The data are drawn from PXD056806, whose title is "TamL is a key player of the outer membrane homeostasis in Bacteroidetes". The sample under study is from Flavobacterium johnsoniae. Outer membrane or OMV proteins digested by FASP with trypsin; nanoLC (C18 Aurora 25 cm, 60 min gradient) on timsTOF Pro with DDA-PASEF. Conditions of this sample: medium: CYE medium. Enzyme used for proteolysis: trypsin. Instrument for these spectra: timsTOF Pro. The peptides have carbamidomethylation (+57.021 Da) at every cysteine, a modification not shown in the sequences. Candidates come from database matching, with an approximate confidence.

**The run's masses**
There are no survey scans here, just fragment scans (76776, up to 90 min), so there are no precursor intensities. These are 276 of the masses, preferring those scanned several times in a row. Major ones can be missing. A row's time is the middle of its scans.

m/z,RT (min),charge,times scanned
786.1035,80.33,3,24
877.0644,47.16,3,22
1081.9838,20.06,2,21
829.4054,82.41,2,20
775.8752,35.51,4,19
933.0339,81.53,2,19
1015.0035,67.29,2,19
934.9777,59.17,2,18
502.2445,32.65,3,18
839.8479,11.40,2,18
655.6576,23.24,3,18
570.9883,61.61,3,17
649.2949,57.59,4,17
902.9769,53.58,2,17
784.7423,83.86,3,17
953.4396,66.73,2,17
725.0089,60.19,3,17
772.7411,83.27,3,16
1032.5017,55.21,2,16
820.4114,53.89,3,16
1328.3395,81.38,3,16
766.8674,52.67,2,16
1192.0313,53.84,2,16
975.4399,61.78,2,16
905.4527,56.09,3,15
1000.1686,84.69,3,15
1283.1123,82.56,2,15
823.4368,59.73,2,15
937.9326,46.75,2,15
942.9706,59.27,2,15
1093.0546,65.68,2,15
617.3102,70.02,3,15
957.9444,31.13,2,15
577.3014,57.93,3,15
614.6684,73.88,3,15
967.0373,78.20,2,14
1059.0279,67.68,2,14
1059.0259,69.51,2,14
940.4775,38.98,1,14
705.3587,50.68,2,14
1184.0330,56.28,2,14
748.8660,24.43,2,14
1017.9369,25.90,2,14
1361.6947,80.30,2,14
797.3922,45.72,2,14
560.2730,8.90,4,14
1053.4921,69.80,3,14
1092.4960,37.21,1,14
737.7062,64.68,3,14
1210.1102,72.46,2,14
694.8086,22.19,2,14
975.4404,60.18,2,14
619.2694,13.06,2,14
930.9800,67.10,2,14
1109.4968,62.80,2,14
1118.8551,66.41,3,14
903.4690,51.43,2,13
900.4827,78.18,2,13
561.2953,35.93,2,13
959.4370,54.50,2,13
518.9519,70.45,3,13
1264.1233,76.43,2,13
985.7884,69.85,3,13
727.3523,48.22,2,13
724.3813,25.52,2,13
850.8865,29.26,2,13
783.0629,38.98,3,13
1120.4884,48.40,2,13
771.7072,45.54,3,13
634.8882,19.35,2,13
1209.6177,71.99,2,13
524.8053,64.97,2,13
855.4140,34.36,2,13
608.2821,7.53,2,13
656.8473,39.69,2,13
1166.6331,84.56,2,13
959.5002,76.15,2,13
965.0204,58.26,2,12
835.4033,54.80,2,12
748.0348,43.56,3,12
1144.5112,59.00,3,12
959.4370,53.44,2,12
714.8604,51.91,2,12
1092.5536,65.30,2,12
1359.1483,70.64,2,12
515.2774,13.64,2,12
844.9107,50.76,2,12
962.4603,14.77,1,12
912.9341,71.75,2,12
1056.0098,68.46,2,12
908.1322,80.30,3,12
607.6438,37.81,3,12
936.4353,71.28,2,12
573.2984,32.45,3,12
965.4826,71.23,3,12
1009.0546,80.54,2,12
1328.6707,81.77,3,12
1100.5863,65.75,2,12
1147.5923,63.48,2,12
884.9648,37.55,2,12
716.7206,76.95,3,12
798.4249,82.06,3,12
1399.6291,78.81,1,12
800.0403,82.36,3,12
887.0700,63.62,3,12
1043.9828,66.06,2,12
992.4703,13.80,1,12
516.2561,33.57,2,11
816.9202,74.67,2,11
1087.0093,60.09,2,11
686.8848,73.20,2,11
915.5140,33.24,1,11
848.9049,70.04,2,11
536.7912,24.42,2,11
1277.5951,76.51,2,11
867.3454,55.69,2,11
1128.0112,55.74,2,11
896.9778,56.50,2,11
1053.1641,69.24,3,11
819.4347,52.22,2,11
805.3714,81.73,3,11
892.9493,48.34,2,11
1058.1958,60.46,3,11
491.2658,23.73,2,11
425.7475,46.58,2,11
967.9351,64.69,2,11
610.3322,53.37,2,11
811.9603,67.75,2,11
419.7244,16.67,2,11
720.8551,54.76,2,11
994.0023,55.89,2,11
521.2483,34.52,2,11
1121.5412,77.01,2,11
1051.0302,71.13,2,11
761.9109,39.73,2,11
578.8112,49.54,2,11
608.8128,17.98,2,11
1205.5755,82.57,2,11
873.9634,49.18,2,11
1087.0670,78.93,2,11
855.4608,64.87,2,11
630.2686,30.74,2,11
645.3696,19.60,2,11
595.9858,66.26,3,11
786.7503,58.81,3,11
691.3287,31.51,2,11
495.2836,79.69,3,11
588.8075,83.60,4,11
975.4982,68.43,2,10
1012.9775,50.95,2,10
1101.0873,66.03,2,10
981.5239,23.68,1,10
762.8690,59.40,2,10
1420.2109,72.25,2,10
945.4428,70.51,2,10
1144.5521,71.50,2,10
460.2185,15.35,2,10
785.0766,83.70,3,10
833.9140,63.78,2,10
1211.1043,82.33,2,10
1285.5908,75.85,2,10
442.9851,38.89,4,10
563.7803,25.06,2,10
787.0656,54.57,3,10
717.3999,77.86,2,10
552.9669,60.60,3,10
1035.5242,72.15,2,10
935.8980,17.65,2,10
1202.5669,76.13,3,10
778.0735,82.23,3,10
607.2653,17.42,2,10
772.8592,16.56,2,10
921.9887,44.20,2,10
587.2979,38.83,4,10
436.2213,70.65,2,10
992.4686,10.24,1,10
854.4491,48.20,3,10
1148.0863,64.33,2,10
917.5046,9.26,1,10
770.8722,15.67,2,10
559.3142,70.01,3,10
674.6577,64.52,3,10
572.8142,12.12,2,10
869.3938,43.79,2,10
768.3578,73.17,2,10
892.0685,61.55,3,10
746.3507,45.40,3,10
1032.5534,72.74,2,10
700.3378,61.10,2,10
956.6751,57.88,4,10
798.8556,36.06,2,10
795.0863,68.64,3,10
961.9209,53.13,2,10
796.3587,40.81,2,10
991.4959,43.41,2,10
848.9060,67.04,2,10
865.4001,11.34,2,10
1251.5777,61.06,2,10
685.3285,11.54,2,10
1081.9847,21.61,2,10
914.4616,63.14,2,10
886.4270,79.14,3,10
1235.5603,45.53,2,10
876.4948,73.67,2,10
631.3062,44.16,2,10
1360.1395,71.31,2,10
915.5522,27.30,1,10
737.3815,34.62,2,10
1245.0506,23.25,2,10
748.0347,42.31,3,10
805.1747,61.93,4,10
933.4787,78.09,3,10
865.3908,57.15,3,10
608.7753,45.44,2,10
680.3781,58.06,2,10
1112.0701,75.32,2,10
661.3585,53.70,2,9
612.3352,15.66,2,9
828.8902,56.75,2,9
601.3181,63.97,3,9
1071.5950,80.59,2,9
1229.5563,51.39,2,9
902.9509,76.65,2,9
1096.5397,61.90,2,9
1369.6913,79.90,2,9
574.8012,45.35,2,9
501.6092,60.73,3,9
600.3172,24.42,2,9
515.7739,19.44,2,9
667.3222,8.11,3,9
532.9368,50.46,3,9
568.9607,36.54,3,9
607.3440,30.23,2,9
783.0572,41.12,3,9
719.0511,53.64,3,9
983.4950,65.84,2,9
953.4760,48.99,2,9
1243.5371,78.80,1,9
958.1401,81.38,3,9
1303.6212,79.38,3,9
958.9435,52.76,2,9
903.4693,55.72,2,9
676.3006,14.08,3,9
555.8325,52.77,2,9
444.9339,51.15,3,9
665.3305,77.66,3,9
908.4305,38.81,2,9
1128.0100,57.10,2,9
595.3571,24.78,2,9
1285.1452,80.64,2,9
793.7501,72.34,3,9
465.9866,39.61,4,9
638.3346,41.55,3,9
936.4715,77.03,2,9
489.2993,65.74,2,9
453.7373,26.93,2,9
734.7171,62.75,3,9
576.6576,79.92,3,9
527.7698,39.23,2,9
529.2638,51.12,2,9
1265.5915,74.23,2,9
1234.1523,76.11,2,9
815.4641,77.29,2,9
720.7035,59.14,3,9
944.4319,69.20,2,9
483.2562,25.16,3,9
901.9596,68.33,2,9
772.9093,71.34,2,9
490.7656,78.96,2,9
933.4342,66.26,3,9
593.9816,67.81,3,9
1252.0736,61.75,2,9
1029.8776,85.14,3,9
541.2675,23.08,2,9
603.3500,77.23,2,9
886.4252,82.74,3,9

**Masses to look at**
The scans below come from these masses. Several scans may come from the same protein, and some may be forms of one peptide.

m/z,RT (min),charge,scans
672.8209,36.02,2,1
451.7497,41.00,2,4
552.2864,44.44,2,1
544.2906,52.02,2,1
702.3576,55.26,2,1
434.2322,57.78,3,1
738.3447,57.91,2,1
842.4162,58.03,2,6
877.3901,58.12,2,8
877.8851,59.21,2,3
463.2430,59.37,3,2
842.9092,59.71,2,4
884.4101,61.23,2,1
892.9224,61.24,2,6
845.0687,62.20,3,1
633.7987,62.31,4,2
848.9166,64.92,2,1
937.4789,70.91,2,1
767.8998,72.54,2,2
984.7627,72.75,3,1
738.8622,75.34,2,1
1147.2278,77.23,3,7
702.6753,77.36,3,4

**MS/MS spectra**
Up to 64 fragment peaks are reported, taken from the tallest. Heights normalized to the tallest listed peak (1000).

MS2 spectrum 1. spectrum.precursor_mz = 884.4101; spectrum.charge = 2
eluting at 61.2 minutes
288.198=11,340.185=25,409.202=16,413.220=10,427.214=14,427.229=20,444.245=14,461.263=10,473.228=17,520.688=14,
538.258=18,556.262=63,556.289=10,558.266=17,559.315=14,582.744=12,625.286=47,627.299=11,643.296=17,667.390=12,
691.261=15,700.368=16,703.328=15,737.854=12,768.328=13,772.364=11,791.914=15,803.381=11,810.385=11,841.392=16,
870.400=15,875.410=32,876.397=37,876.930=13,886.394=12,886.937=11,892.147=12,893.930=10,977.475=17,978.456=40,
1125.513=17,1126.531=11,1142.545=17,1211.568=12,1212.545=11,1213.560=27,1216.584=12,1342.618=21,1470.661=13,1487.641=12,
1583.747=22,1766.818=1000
Best hit: SPIEESFYDNAAN(-nh3)LSK
Posterior probability: 0.55
Other contenders: SPIEESFYDN(-nh3)AANLSK [0.15]; another sequence or form [0.30]
The doubt is over which residue is modified.
Protein: Outer membrane receptor proteins, mostly Fe transport (SAMN05444388_101690, A0A1M5H4G5), if the peptide is right
Fragment matches (top candidate):
409.202	b4-H2O
427.214	b4
444.245	y4
538.258	b5-H2O
556.262	b5
625.286	b6-H2O
643.296	b6
700.368	y7
772.364	b7-H2O
875.410	p-H2O++
978.456	y9
1125.513	y10
1212.545	y11
1470.661	y13
1583.747	y14

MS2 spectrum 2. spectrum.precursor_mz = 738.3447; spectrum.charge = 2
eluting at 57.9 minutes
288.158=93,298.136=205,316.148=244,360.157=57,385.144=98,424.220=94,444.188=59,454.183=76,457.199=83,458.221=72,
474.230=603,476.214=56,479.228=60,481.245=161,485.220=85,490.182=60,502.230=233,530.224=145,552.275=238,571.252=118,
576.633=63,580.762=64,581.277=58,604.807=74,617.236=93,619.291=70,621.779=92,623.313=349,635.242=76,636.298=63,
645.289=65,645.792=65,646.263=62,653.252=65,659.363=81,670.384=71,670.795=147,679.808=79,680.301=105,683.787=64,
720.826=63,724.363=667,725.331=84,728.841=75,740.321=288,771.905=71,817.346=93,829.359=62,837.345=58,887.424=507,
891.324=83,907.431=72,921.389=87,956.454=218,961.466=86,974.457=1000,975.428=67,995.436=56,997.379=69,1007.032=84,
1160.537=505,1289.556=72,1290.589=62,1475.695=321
Best hit: VSEWSYTAAGNYK
Posterior probability: 0.99
Protein: Outer membrane receptor proteins, mostly Fe transport (SAMN05444388_101690, A0A1M5H4G5)
Fragment matches:
288.158	a3
298.136	b3-H2O
316.148	b3
424.220	y3
474.230	a4
479.228	y9-NH3++
481.245	y4
502.230	b4
552.275	y5
571.252	b5-H2O
580.762	y10++
623.313	y6
636.298	y11-H2O++
645.289	y11++
645.792	y11++ isotope
679.808	y12-H2O++
680.301	y12-NH3++
724.363	y7
887.424	y8
956.454	y9-H2O
974.457	y9
995.436	b9
1160.537	y10
1289.556	y11

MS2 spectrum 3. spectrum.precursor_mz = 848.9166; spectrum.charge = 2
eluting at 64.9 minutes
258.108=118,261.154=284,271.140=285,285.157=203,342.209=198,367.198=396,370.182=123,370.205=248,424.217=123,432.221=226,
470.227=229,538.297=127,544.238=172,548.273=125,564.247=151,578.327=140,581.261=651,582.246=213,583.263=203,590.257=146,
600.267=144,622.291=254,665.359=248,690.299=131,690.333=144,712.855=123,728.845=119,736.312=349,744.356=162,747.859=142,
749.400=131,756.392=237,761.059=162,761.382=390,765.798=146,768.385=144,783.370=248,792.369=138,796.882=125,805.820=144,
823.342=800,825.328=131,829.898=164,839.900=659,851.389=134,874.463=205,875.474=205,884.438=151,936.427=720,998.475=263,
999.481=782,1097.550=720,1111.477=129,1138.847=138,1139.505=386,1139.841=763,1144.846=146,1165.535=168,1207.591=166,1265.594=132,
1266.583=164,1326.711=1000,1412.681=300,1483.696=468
Best hit: NVAFTDILSDGSSENK
Posterior probability: 0.90
Protein: Outer membrane receptor proteins, mostly Fe transport (SAMN05444388_101690, A0A1M5H4G5)
Fragment matches:
261.154	y2
285.157	b3
432.221	b4
736.312	y7
744.356	b7-NH3
761.382	b7
783.370	y15-NH3++
823.342	y8
839.900	p-H2O++
874.463	b8
875.474	b8 isotope
936.427	y9
1265.594	y12
1412.681	y13
1483.696	y14

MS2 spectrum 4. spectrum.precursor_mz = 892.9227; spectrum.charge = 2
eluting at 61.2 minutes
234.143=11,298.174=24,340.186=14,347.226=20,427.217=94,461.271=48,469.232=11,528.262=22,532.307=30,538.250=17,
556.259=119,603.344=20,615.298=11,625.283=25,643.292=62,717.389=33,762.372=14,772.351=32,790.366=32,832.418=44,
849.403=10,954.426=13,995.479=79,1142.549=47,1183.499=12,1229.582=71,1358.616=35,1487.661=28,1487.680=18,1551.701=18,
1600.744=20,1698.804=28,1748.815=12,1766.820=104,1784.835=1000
Best hit: SPIEESFYDNAANLSK
Posterior probability: 0.99
Protein: Outer membrane receptor proteins, mostly Fe transport (SAMN05444388_101690, A0A1M5H4G5)
Fragment matches:
234.143	y2
298.174	b3
340.186	internal-PIE
347.226	y3
427.217	b4
461.271	y4
528.262	a5
532.307	y5
538.250	b5-H2O
556.259	b5
603.344	y6
615.298	y11++
625.283	b6-H2O
643.292	b6
717.389	y7
772.351	b7-H2O
790.366	b7
832.418	y8
849.403	y15++
995.479	y9
1142.549	y10
1229.582	y11
1358.616	y12
1487.661	y13
1551.701	b14
1600.744	y14
1784.835	p

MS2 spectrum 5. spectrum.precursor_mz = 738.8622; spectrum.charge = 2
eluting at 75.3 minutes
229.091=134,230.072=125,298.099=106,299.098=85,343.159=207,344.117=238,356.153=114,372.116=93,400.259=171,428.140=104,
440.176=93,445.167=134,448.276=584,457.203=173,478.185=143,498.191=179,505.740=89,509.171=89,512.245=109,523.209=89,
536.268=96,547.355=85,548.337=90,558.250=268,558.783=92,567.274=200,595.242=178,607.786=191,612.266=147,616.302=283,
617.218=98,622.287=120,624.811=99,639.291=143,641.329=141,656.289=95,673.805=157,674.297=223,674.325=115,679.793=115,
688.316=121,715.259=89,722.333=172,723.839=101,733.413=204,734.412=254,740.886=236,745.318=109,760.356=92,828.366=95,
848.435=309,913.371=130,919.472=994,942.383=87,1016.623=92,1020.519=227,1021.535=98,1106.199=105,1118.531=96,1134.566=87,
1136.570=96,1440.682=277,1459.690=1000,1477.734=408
Best hit: LDNNTADDAVTTVK
Posterior probability: 0.99
Protein: Outer membrane receptor proteins, mostly Fe transport (SAMN05444388_101690, A0A1M5H4G5)
Fragment matches:
343.159	b3
344.117	internal-DNN
440.176	b4-NH3
445.167	internal-DNNT
448.276	y4
457.203	b4
558.250	b5
558.783	y11-H2O++
612.266	b6-NH3
616.302	y12-NH3++
624.811	y12++
673.805	y13-NH3++
733.413	y7
848.435	y8
919.472	y9
1020.519	y10
1134.566	y11

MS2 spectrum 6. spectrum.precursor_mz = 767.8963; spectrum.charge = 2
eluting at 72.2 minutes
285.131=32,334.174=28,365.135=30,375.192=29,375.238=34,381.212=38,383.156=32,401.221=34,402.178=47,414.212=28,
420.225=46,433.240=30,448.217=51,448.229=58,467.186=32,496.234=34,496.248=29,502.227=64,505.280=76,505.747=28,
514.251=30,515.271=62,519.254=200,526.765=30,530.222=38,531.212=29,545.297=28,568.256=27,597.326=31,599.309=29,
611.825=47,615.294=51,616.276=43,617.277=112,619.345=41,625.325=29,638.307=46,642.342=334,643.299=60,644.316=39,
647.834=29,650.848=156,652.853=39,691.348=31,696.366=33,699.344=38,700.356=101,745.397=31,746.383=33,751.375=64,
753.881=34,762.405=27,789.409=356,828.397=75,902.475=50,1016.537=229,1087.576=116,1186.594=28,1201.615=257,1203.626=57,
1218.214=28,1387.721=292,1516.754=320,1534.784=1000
Best hit: FSVNANLFHMNLK
Posterior probability: 0.99
Protein: Outer membrane receptor proteins, mostly Fe transport (SAMN05444388_101690, A0A1M5H4G5)
Fragment matches:
334.174	b3
420.225	a4
448.217	b4
496.234	internal-HMNL
502.227	b5-NH3
505.280	y4
519.254	b5
530.222	internal-FHMN
615.294	b6-H2O
616.276	b6-NH3
638.307	b11++
642.342	y5
650.848	y11++
746.383	b7
789.409	y6
902.475	y7
1016.537	y8
1087.576	y9
1201.615	y10
1387.721	y12
1534.784	p

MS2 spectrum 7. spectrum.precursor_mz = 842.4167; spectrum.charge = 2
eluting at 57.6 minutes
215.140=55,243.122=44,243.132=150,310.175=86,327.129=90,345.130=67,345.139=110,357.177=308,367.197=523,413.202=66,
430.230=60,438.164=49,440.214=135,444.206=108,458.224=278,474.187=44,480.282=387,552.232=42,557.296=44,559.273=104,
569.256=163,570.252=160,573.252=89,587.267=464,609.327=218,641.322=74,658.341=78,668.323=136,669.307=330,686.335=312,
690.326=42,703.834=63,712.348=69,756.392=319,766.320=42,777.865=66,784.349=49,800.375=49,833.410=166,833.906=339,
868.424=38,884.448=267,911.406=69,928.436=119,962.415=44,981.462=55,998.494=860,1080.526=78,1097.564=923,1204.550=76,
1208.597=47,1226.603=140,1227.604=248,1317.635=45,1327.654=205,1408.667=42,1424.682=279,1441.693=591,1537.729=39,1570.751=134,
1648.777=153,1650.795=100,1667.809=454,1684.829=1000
Best hit: LENTEVNQFELGYK
Posterior probability: 0.99
Protein: Outer membrane receptor proteins, mostly Fe transport (SAMN05444388_101690, A0A1M5H4G5)
Fragment matches:
215.140	a2
243.132	b2
310.175	y2
327.129	internal-ENT-H2O
345.139	internal-ENT
357.177	b3
367.197	y3
430.230	a4
440.214	b4-H2O
444.206	internal-NTEV
458.224	b4
480.282	y4
559.273	a5
569.256	b5-H2O
587.267	b5
609.327	y5
658.341	a6
668.323	b6-H2O
669.307	b6-NH3
686.335	b6
712.348	y12-H2O++
756.392	y6
800.375	b7
833.410	p-H2O++
833.906	p-NH3++
884.448	y7
911.406	b8-NH3
928.436	b8
981.462	y8-NH3
998.494	y8
1080.526	y9-NH3
1097.564	y9
1204.550	b10
1208.597	y10-H2O
1226.603	y10
1317.635	b11
1327.654	y11
1424.682	y12-NH3
1441.693	y12
1537.729	b13
1570.751	y13

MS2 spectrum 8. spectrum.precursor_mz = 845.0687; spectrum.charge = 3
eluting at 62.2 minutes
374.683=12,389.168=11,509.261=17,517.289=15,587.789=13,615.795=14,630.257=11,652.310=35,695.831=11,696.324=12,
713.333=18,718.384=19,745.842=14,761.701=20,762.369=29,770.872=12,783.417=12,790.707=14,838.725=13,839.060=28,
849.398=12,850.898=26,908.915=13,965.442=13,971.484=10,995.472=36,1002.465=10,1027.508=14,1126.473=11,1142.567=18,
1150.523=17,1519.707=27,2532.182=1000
Best hit: YSHGFRSPIEESFYDNAADLSK
Posterior probability: 0.85
Other contenders: another sequence or form [0.15]
Protein: Outer membrane receptor proteins, mostly Fe transport (SAMN05444388_101690, A0A1M5H4G5) (or a close relative)
Fragment matches:
374.683	b6++
587.789	b10++
615.795	y11++
652.310	b11++
695.831	b12++
718.384	y7
761.701	y20+++
790.707	y21+++
839.060	p-H2O+++
850.898	b14++
965.442	b16++
971.484	y17++
1027.508	b9-H2O
1150.523	b20++
1519.707	b13-H2O

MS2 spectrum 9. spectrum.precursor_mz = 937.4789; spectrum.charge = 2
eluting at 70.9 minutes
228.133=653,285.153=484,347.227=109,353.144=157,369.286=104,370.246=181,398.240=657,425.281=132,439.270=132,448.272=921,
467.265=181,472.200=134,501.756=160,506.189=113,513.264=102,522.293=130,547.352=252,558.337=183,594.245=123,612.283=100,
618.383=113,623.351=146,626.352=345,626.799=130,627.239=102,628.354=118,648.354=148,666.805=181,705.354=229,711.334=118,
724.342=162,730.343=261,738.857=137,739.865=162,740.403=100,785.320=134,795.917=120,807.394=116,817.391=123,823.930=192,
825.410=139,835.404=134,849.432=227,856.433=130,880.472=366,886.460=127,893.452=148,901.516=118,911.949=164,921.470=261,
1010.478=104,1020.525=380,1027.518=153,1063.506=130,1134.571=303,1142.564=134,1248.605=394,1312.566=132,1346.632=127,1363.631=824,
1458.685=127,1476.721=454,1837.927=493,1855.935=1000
Against scan 5, the neutral mass is about 397.23 Da heavier. Recurring here: that scan's y4, y10 and y11. Shifted by that mass: scan 5's b3 to 740.403 (b7 here).
Best hit: NLGILDNNTADDAVTTVK
Posterior probability: 0.99
Protein: Outer membrane receptor proteins, mostly Fe transport (SAMN05444388_101690, A0A1M5H4G5)
Fragment matches:
228.133	b2
285.153	b3
347.227	y3
370.246	a4
398.240	b4
448.272	y4
501.756	y10-H2O++
547.352	y5
618.383	y6
626.352	b6
730.343	y14-NH3++
738.857	y14++
740.403	b7
823.930	y16++
880.472	y17++
1020.525	y10
1134.571	y11
1248.605	y12
1346.632	y13-NH3
1363.631	y13
1458.685	y14-H2O
1476.721	y14

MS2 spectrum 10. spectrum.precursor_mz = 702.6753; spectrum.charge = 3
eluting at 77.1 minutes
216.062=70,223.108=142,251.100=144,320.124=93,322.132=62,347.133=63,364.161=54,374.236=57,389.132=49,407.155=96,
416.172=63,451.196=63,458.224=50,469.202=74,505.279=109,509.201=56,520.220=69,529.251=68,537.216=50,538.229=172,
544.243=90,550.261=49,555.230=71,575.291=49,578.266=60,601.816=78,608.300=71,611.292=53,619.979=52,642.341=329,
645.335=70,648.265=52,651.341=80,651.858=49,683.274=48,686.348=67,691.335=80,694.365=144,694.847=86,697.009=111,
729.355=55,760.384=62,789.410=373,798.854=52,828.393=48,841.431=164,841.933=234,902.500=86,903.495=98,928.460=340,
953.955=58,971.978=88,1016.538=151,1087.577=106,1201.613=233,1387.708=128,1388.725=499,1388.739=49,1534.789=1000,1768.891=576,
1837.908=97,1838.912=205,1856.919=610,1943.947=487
Relative to scan 6, this peptide measures about 571.23 Da heavier. Recurring here: scan 6's y4, y5, y6, y8, y9, y10 and y12.
Best hit: YSSSFFSVNANLFHMNLK
Posterior probability: 0.99
Protein: Outer membrane receptor proteins, mostly Fe transport (SAMN05444388_101690, A0A1M5H4G5)
Fragment matches:
223.108	a2
251.100	b2
320.124	b3-H2O
374.236	y3
407.155	b4-H2O
505.279	y4
642.341	y5
694.365	y12++
697.009	p-NH3+++
789.410	y6
841.431	y14++
841.933	y14++ isotope
902.500	y7
903.495	y7 isotope
928.460	y16++
971.978	y17++
1016.538	y8
1087.577	y9
1201.613	y10
1387.708	y12
1534.789	y13
1768.891	y15
1837.908	y16-H2O
1838.912	y16-NH3

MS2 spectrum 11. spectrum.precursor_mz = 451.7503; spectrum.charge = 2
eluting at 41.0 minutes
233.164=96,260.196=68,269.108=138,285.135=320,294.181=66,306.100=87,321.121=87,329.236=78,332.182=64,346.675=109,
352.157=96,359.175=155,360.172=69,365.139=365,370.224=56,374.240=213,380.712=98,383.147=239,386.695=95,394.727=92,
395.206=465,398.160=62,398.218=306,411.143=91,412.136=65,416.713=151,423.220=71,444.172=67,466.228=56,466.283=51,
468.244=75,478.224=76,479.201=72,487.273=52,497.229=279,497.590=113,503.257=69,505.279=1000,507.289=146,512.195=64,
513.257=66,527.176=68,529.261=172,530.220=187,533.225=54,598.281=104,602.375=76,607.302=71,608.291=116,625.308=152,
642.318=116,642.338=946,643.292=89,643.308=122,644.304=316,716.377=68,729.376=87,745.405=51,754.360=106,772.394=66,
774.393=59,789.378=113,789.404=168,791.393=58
Against scan 6, the neutral mass is about 632.29 Da lighter. Recurring here: scan 6's y4, y5 and y6.
Best hit: LFHMNLK
Posterior probability: 0.98
Protein: Outer membrane receptor proteins, mostly Fe transport (SAMN05444388_101690, A0A1M5H4G5)
Fragment matches:
233.164	a2
260.196	y2
269.108	internal-HM
285.135	internal-FH
359.175	internal-MNL
370.224	a3
374.240	y3
383.147	internal-HMN
386.695	y6-NH3++
395.206	y6++
398.218	b3
487.273	y4-H2O
505.279	y4
529.261	b4
530.220	internal-FHMN
625.308	y5-NH3
642.338	y5
643.308	b5
772.394	y6-NH3
789.404	y6

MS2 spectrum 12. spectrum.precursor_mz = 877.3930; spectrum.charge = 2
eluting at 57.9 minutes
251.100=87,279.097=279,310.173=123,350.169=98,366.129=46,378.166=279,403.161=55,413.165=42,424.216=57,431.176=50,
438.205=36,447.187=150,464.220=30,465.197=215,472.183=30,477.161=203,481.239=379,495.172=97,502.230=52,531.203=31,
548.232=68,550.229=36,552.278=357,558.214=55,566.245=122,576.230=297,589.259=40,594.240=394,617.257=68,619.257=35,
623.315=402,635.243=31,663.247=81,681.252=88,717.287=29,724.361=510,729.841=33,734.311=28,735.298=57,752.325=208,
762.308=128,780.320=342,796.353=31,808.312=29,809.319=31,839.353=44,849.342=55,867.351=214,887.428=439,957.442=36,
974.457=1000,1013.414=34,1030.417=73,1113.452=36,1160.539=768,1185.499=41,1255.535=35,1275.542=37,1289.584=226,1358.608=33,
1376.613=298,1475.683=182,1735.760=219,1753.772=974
Relative to scan 2, the neutral mass is about 278.10 Da heavier. Shared peaks include that scan's y4, y5, y6, y7, y8, y9, y10 and y11. Moved by the same mass: that scan's b3 to 594.240 (b5 here), b4 to 780.320 (b6 here).
Best hit: YDVSEWSYTAAGNYK
Posterior probability: 0.99
Protein: Outer membrane receptor proteins, mostly Fe transport (SAMN05444388_101690, A0A1M5H4G5)
Fragment matches:
251.100	a2
279.097	b2
310.173	y2
350.169	a3
378.166	b3
403.161	internal-SEW
424.216	y3
431.176	internal-DVSE
447.187	b4-H2O
464.220	y4-NH3
465.197	b4
481.239	y4
502.230	internal-VSEW
552.278	y5
566.245	a5
576.230	b5-H2O
594.240	b5
623.315	y6
724.361	y7
752.325	a6
762.308	b6-H2O
780.320	b6
839.353	a7
849.342	b7-H2O
867.351	b7
887.428	y8
957.442	y9-NH3
974.457	y9
1030.417	b8
1113.452	b9-H2O
1160.539	y10
1255.535	b11-H2O
1289.584	y11
1358.608	y12-H2O
1376.613	y12
1475.683	y13
1753.772	p

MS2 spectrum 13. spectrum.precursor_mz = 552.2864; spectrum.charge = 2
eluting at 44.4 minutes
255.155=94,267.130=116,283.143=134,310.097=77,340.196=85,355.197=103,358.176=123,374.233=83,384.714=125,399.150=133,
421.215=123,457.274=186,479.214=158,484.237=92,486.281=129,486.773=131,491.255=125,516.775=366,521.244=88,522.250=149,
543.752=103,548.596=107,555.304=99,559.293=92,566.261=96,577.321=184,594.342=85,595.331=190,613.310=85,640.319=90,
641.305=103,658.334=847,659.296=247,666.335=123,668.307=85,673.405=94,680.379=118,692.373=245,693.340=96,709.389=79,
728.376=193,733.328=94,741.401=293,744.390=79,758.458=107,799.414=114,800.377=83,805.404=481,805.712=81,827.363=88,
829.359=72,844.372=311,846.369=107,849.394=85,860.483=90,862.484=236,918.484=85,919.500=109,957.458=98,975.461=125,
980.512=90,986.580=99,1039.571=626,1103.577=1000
Best hit: ANLFHM(ox)NLK
Posterior probability: 0.98
Protein: Outer membrane receptor proteins, mostly Fe transport (SAMN05444388_101690, A0A1M5H4G5)
Fragment matches:
283.143	b5-H2O++
374.233	y3
457.274	y4-CH4SO
516.775	y8++
566.261	b5-NH3
641.305	y5-NH3
658.334	y5
666.335	b6-CH4SO
741.401	y6-CH4SO
805.404	y6
827.363	b7-NH3
844.372	b7
918.484	y7
957.458	b8

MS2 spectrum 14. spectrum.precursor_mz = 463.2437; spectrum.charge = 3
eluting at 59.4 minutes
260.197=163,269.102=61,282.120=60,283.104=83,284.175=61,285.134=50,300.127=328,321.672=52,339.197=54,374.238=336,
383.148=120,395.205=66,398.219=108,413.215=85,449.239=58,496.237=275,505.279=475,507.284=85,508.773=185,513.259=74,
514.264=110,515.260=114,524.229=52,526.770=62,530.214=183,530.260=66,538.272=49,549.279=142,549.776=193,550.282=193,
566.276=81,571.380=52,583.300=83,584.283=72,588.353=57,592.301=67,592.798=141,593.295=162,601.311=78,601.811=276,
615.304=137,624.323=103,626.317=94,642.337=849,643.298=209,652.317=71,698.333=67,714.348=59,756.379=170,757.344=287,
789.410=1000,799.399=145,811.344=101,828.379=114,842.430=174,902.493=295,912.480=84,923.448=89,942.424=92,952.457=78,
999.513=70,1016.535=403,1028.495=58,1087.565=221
Against scan 6, the neutral mass is about 147.07 Da lighter. Shared peaks include scan 6's y4, y5, y6, y7, y8 and y9.
Best hit: SVNANLFHMNLK
Posterior probability: 0.99
Protein: Outer membrane receptor proteins, mostly Fe transport (SAMN05444388_101690, A0A1M5H4G5)
Fragment matches:
260.197	y2
285.134	internal-FH
321.672	y5++
374.238	y3
383.148	internal-HMN
395.205	y6++
398.219	internal-LFH
413.215	internal-NANL
496.237	internal-HMNL
505.279	y4
508.773	y8++
530.214	internal-FHMN
592.798	y10-NH3++
593.295	y10-NH3++ isotope
601.311	y10++
642.337	y5
789.410	y6
902.493	y7
999.513	y8-NH3
1016.535	y8
1087.565	y9

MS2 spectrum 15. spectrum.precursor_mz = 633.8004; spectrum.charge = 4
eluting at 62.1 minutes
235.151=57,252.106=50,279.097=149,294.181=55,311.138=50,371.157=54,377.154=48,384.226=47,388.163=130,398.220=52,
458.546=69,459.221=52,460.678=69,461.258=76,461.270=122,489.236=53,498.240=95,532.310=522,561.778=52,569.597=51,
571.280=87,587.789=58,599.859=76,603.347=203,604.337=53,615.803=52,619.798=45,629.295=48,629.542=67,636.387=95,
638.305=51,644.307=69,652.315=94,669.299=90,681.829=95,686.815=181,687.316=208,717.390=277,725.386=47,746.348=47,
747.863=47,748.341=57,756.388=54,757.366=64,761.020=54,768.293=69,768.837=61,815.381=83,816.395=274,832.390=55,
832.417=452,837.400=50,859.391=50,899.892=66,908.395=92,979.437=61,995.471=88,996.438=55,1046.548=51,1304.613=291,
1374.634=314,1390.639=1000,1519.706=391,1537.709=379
Against scan 4, this peptide measures about 747.34 Da heavier. Shared peaks include scan 4's y4, y5, y6, y7, y8 and y9. Shifted by that mass: scan 4's b6 to 1390.639 (b12 here), b7 to 1537.709 (b13 here).
Best hit: YSHGFRSPIEESFYDNAANLSK
Posterior probability: 0.99
Protein: Outer membrane receptor proteins, mostly Fe transport (SAMN05444388_101690, A0A1M5H4G5)
Fragment matches:
279.097	internal-YD
311.138	internal-FY
388.163	b3
461.270	y4
489.236	y9-H2O++
498.240	y9++
532.310	y5
571.280	y20++++
587.789	b10++
603.347	y6
629.295	p-H2O++++
629.542	p-NH3++++
652.315	b11++
686.815	b12-H2O++
687.316	b12-NH3++
717.390	y7
748.341	b6
815.381	y8-NH3
832.417	y8
899.892	b15-NH3++
908.395	b15++
995.471	y9
1390.639	b12
1519.706	b13-H2O
1537.709	b13

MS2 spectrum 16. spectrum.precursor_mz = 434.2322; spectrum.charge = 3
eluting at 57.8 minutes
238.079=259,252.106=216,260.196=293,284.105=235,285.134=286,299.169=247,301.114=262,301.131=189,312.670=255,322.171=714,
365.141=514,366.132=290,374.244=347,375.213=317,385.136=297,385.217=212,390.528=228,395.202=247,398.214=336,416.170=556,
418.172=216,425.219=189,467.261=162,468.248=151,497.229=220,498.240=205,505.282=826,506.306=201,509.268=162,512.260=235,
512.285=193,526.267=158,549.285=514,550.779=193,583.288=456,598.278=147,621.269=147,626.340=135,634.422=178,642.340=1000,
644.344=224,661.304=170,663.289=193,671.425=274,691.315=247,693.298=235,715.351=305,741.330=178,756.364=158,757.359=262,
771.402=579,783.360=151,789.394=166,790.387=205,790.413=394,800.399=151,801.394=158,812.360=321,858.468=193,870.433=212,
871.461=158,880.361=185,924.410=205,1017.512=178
Compared with scan 14, the neutral mass is about 87.03 Da lighter. Shared peaks include scan 14's y2, y3, y4, y5, y6 and y6++.
Best hit: VNANLFHMNLK
Posterior probability: 0.95
Protein: Outer membrane receptor proteins, mostly Fe transport (SAMN05444388_101690, A0A1M5H4G5)
Fragment matches:
260.196	y2
374.244	y3
395.202	y6++
505.282	y4
512.285	b5
642.340	y5
789.394	y6

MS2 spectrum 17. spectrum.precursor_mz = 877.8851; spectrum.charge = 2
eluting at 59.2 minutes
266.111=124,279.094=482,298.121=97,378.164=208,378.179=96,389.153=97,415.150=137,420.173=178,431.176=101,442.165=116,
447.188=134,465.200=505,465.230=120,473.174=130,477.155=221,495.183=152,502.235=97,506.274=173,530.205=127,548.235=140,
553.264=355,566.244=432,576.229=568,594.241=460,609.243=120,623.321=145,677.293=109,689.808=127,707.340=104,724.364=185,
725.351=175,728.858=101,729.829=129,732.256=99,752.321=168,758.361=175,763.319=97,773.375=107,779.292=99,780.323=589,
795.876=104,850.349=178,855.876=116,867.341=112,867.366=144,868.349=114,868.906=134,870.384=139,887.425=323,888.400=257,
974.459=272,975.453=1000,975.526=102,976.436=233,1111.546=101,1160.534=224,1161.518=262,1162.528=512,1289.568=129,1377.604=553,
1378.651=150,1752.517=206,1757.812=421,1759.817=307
Against scan 12, this peptide measures about 0.98 Da heavier. Shared peaks include scan 12's b2, b3, b4, b5, b6 and b7. Shifted by that mass: scan 12's y5 to 553.264, y7 to 725.351, y8 to 888.400, y9 to 975.453, y10 to 1161.518.
Best hit: YDVSEWSYTAAGN(deam)YK
Posterior probability: 0.85
Other contenders: another sequence or form [0.15]
Protein: Outer membrane receptor proteins, mostly Fe transport (SAMN05444388_101690, A0A1M5H4G5)
Fragment matches:
279.094	b2
378.164	b3
431.176	internal-DVSE
447.188	b4-H2O
465.200	b4
502.235	internal-VSEW
553.264	y5
566.244	a5
576.229	b5-H2O
594.241	b5
707.340	y7-H2O
725.351	y7
729.829	y13-H2O++
780.323	b6
867.341	b7
868.349	b7 isotope
870.384	y8-H2O
888.400	y8
975.453	y9
1161.518	y10
1377.604	y12

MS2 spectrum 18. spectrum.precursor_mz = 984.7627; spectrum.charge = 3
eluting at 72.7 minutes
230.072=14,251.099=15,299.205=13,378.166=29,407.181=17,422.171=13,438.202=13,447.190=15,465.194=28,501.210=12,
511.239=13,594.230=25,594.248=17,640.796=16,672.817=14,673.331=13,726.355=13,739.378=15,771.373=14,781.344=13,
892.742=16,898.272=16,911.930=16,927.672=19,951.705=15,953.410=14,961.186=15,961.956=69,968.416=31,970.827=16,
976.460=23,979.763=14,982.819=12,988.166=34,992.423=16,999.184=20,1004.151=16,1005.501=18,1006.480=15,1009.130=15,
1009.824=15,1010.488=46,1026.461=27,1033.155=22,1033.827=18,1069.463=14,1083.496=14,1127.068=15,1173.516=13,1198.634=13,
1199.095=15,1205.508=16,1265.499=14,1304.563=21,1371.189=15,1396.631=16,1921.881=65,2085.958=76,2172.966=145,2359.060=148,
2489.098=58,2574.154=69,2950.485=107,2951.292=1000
Compared with scan 17, this peptide measures about 1197.51 Da heavier. The peaks in common include scan 17's b3, b4 and b5. Moved by the same mass: that scan's y9 to 2172.966 (y19 here), y10 to 2359.060 (y20 here).
Best hit: YDVSEWSYTAAGN(deam)YKFNDNMASYVR
Posterior probability: 0.60
Other contenders: YDVSEWSYTAAGNYKFNDNMASYVR with an M+1 precursor [0.05]; another sequence or form [0.35]
The extra dalton could be deamidation or an isotope peak.
Protein: Outer membrane receptor proteins, mostly Fe transport (SAMN05444388_101690, A0A1M5H4G5), if the peptide is right
Fragment matches (top candidate):
251.099	a2
378.166	b3
447.190	b4-H2O
465.194	b4
594.248	b5
672.817	y11++
726.355	y6
953.410	y17-NH3++
961.956	y17++
1069.463	y9
2085.958	y18
2172.966	y19
2359.060	y20

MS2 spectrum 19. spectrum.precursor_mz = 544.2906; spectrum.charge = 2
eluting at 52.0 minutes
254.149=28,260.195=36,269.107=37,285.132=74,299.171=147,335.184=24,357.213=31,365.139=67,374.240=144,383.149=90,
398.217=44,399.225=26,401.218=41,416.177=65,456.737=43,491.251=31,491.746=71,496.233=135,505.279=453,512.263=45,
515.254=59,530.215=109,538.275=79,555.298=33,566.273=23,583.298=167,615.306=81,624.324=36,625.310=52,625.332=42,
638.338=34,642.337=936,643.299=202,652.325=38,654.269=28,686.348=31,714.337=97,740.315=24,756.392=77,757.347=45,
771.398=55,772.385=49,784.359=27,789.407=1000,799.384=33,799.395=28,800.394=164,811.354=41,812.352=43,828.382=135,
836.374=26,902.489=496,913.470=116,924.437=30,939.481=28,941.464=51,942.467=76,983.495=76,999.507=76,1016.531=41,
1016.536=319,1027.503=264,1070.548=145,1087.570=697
Against scan 13, this peptide measures about 15.99 Da lighter. Shared peaks include scan 13's y3. Moved by the same mass: that scan's b7 to 828.382, b8 to 941.464, y5 to 642.337, y6 to 789.407, y7 to 902.489.
Best hit: ANLFHMNLK
Posterior probability: 0.99
Protein: Outer membrane receptor proteins, mostly Fe transport (SAMN05444388_101690, A0A1M5H4G5)
Fragment matches:
260.195	y2
269.107	internal-HM
285.132	internal-FH
299.171	b3
357.213	y3-NH3
374.240	y3
383.149	internal-HMN
398.217	internal-LFH
416.177	internal-FHM
496.233	internal-HMNL
505.279	y4
512.263	internal-NLFH
530.215	internal-FHMN
566.273	b5-NH3
583.298	b5
625.310	y5-NH3
642.337	y5
686.348	a6
714.337	b6
772.385	y6-NH3
789.407	y6
811.354	b7-NH3
812.352	b7-NH3 isotope
828.382	b7
902.489	y7
913.470	a8
924.437	b8-NH3
941.464	b8
999.507	y8-NH3
1016.536	y8
1087.570	p

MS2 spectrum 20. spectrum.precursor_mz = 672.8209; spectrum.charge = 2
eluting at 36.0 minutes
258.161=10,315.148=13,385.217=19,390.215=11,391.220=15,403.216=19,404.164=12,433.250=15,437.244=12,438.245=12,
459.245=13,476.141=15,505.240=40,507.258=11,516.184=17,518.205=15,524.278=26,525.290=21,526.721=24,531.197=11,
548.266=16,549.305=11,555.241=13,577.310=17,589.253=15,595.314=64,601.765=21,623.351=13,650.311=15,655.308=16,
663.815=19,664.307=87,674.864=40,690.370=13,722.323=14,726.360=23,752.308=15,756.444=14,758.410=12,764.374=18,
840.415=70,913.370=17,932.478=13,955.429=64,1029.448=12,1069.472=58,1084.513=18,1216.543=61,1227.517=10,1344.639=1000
Best hit: KFNDNMASYVR
Posterior probability: 0.99
Protein: Outer membrane receptor proteins, mostly Fe transport (SAMN05444388_101690, A0A1M5H4G5)
Fragment matches:
258.161	b2-H2O
390.215	b3
437.244	y3
505.240	b4
507.258	y4-NH3
524.278	y4
526.721	y9-NH3++
577.310	y5-H2O
595.314	y5
663.815	p-H2O++
664.307	p-NH3++
726.360	y6
840.415	y7
955.429	y8
1069.472	y9
1216.543	y10
1344.639	p

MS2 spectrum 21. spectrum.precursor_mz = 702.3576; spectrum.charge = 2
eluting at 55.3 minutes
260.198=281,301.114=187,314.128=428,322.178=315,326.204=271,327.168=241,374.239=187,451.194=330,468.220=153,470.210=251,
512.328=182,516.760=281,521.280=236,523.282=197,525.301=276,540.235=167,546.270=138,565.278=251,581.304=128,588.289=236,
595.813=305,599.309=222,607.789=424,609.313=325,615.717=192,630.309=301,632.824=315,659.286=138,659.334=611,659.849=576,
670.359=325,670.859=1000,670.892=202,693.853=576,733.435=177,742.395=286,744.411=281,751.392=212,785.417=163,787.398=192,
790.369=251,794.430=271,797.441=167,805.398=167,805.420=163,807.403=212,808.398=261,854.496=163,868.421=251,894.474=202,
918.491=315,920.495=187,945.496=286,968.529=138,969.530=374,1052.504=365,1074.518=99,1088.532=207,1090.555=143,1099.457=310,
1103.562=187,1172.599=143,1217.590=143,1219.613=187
Against scan 14, the neutral mass is about 15.99 Da heavier. Shared peaks include that scan's y2 and y3. Moved by the same mass, divided by the ion's charge: that scan's y4 to 521.280, y6 to 805.398, y7 to 918.491, y8++ to 516.760, y9 to 1103.562.
Best hit: SVNANLFHM(ox)NLK
Posterior probability: 0.99
Protein: Outer membrane receptor proteins, mostly Fe transport (SAMN05444388_101690, A0A1M5H4G5)
Fragment matches:
260.198	y2
374.239	y3
468.220	b5-H2O
516.760	y8++
521.280	y4
581.304	b6-H2O
599.309	b6
609.313	y10++
670.359	p-CH4SO++
693.853	p-NH3++
805.398	y6
918.491	y7
968.529	y8-CH4SO
1103.562	y9
1217.590	y10

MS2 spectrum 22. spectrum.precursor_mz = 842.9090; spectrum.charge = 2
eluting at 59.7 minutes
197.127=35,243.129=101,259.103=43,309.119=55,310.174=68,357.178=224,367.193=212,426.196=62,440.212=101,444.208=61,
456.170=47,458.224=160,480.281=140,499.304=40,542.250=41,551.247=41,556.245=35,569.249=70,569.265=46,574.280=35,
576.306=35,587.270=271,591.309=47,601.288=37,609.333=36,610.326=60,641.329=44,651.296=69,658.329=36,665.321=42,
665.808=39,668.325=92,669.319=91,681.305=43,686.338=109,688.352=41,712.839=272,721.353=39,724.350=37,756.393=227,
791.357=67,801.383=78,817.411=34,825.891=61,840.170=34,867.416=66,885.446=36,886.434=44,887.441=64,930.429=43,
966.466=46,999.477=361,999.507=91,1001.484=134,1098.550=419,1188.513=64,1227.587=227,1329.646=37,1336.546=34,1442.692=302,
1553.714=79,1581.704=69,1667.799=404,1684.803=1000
Relative to scan 7, the neutral mass is about 0.98 Da heavier. Recurring here: that scan's b4, b5, b6, y2, y3, y4, y5 and y6. Shifted by that mass: that scan's y7 to 885.446, y8 to 999.477, y9 to 1098.550, y10 to 1227.587, y12 to 1442.692.
Best hit: LENTEVNQ(deam)FELGYK
Posterior probability: 0.65
Other contenders: LENTEVN(deam)QFELGYK [0.30]
The doubt is over which residue is modified.
Protein: Outer membrane receptor proteins, mostly Fe transport (SAMN05444388_101690, A0A1M5H4G5)
Fragment matches (top candidate):
243.129	b2
310.174	y2
357.178	b3
367.193	y3
440.212	b4-H2O
444.208	internal-NTEV
458.224	b4
480.281	y4
569.249	b5-H2O
587.270	b5
591.309	y5-H2O
609.333	y5
668.325	b6-H2O
669.319	b6-NH3
686.338	b6
712.839	y12-H2O++
756.393	y6
867.416	y7-H2O
885.446	y7
999.477	y8
1098.550	y9
1188.513	b10-NH3
1227.587	y10
1442.692	y12
1553.714	y13-H2O
1684.803	p

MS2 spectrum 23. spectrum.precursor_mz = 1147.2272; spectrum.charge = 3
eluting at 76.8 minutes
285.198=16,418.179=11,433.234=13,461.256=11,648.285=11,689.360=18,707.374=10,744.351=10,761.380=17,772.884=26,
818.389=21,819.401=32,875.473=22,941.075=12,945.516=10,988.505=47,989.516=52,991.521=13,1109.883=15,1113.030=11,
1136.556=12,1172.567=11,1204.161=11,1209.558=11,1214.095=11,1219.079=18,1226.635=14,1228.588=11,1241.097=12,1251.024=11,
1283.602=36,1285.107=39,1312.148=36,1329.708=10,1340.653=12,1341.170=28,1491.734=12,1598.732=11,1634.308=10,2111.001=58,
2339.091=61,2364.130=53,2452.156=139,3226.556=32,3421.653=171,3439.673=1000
Best hit: NVAFTDILSDGSSENKFADVNNIGLEVETNAR
Posterior probability: 0.90
Protein: Outer membrane receptor proteins, mostly Fe transport (SAMN05444388_101690, A0A1M5H4G5)
Fragment matches:
461.256	y4
689.360	y6
744.351	b7-NH3
761.380	b7
818.389	y7
988.505	y9
989.516	y9 isotope
1113.030	b21++
1283.602	y24++
2111.001	b20
2339.091	b22
2364.130	y22
2452.156	b23
3226.556	y30
3439.673	p

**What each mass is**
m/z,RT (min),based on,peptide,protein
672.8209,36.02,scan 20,KFNDNMASYVR,"Outer membrane receptor proteins, mostly Fe transport (A0A1M5H4G5)"
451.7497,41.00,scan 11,LFHMNLK,"Outer membrane receptor proteins, mostly Fe transport (A0A1M5H4G5)"
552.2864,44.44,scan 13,ANLFHM(ox)NLK,"Outer membrane receptor proteins, mostly Fe transport (A0A1M5H4G5)"
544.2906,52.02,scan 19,ANLFHMNLK,"Outer membrane receptor proteins, mostly Fe transport (A0A1M5H4G5)"
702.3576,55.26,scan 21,SVNANLFHM(ox)NLK,"Outer membrane receptor proteins, mostly Fe transport (A0A1M5H4G5)"
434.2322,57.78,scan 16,VNANLFHMNLK,"Outer membrane receptor proteins, mostly Fe transport (A0A1M5H4G5)"
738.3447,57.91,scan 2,VSEWSYTAAGNYK,"Outer membrane receptor proteins, mostly Fe transport (A0A1M5H4G5)"
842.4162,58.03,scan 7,LENTEVNQFELGYK,"Outer membrane receptor proteins, mostly Fe transport (A0A1M5H4G5)"
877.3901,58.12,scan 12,YDVSEWSYTAAGNYK,"Outer membrane receptor proteins, mostly Fe transport (A0A1M5H4G5)"
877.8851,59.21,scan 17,YDVSEWSYTAAGN(deam)YK,"Outer membrane receptor proteins, mostly Fe transport (A0A1M5H4G5)"
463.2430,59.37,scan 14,SVNANLFHMNLK,"Outer membrane receptor proteins, mostly Fe transport (A0A1M5H4G5)"
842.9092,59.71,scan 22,LENTEVNQ(deam)FELGYK (site uncertain),"Outer membrane receptor proteins, mostly Fe transport (A0A1M5H4G5)"
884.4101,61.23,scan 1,SPIEESFYDNAAN(-nh3)LSK (uncertain),"Outer membrane receptor proteins, mostly Fe transport (A0A1M5H4G5), if the peptide is right"
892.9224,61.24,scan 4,SPIEESFYDNAANLSK,"Outer membrane receptor proteins, mostly Fe transport (A0A1M5H4G5)"
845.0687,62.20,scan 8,YSHGFRSPIEESFYDNAADLSK,"Outer membrane receptor proteins, mostly Fe transport (A0A1M5H4G5) (or a close relative)"
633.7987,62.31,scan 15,YSHGFRSPIEESFYDNAANLSK,"Outer membrane receptor proteins, mostly Fe transport (A0A1M5H4G5)"
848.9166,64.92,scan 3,NVAFTDILSDGSSENK,"Outer membrane receptor proteins, mostly Fe transport (A0A1M5H4G5)"
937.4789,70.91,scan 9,NLGILDNNTADDAVTTVK,"Outer membrane receptor proteins, mostly Fe transport (A0A1M5H4G5)"
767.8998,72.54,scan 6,FSVNANLFHMNLK,"Outer membrane receptor proteins, mostly Fe transport (A0A1M5H4G5)"
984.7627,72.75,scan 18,YDVSEWSYTAAGN(deam)YKFNDNMASYVR (uncertain),"Outer membrane receptor proteins, mostly Fe transport (A0A1M5H4G5), if the peptide is right"
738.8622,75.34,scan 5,LDNNTADDAVTTVK,"Outer membrane receptor proteins, mostly Fe transport (A0A1M5H4G5)"
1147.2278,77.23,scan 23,NVAFTDILSDGSSENKFADVNNIGLEVETNAR,"Outer membrane receptor proteins, mostly Fe transport (A0A1M5H4G5)"
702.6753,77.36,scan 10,YSSSFFSVNANLFHMNLK,"Outer membrane receptor proteins, mostly Fe transport (A0A1M5H4G5)"

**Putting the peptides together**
- Scans 2, 3, 4, 5, 6, 7, 8, 9, 10, 11, 12, 13, 14, 15, 16, 17, 19, 20, 21, 22 and 23: 17 peptides of Outer membrane receptor proteins, mostly Fe transport (SAMN05444388_101690, A0A1M5H4G5). These scans cover residues 598-615 and 624-734 of its 879 residues. 1 of the peptides could also come from a close relative. Scans 1 and 18 may belong here too.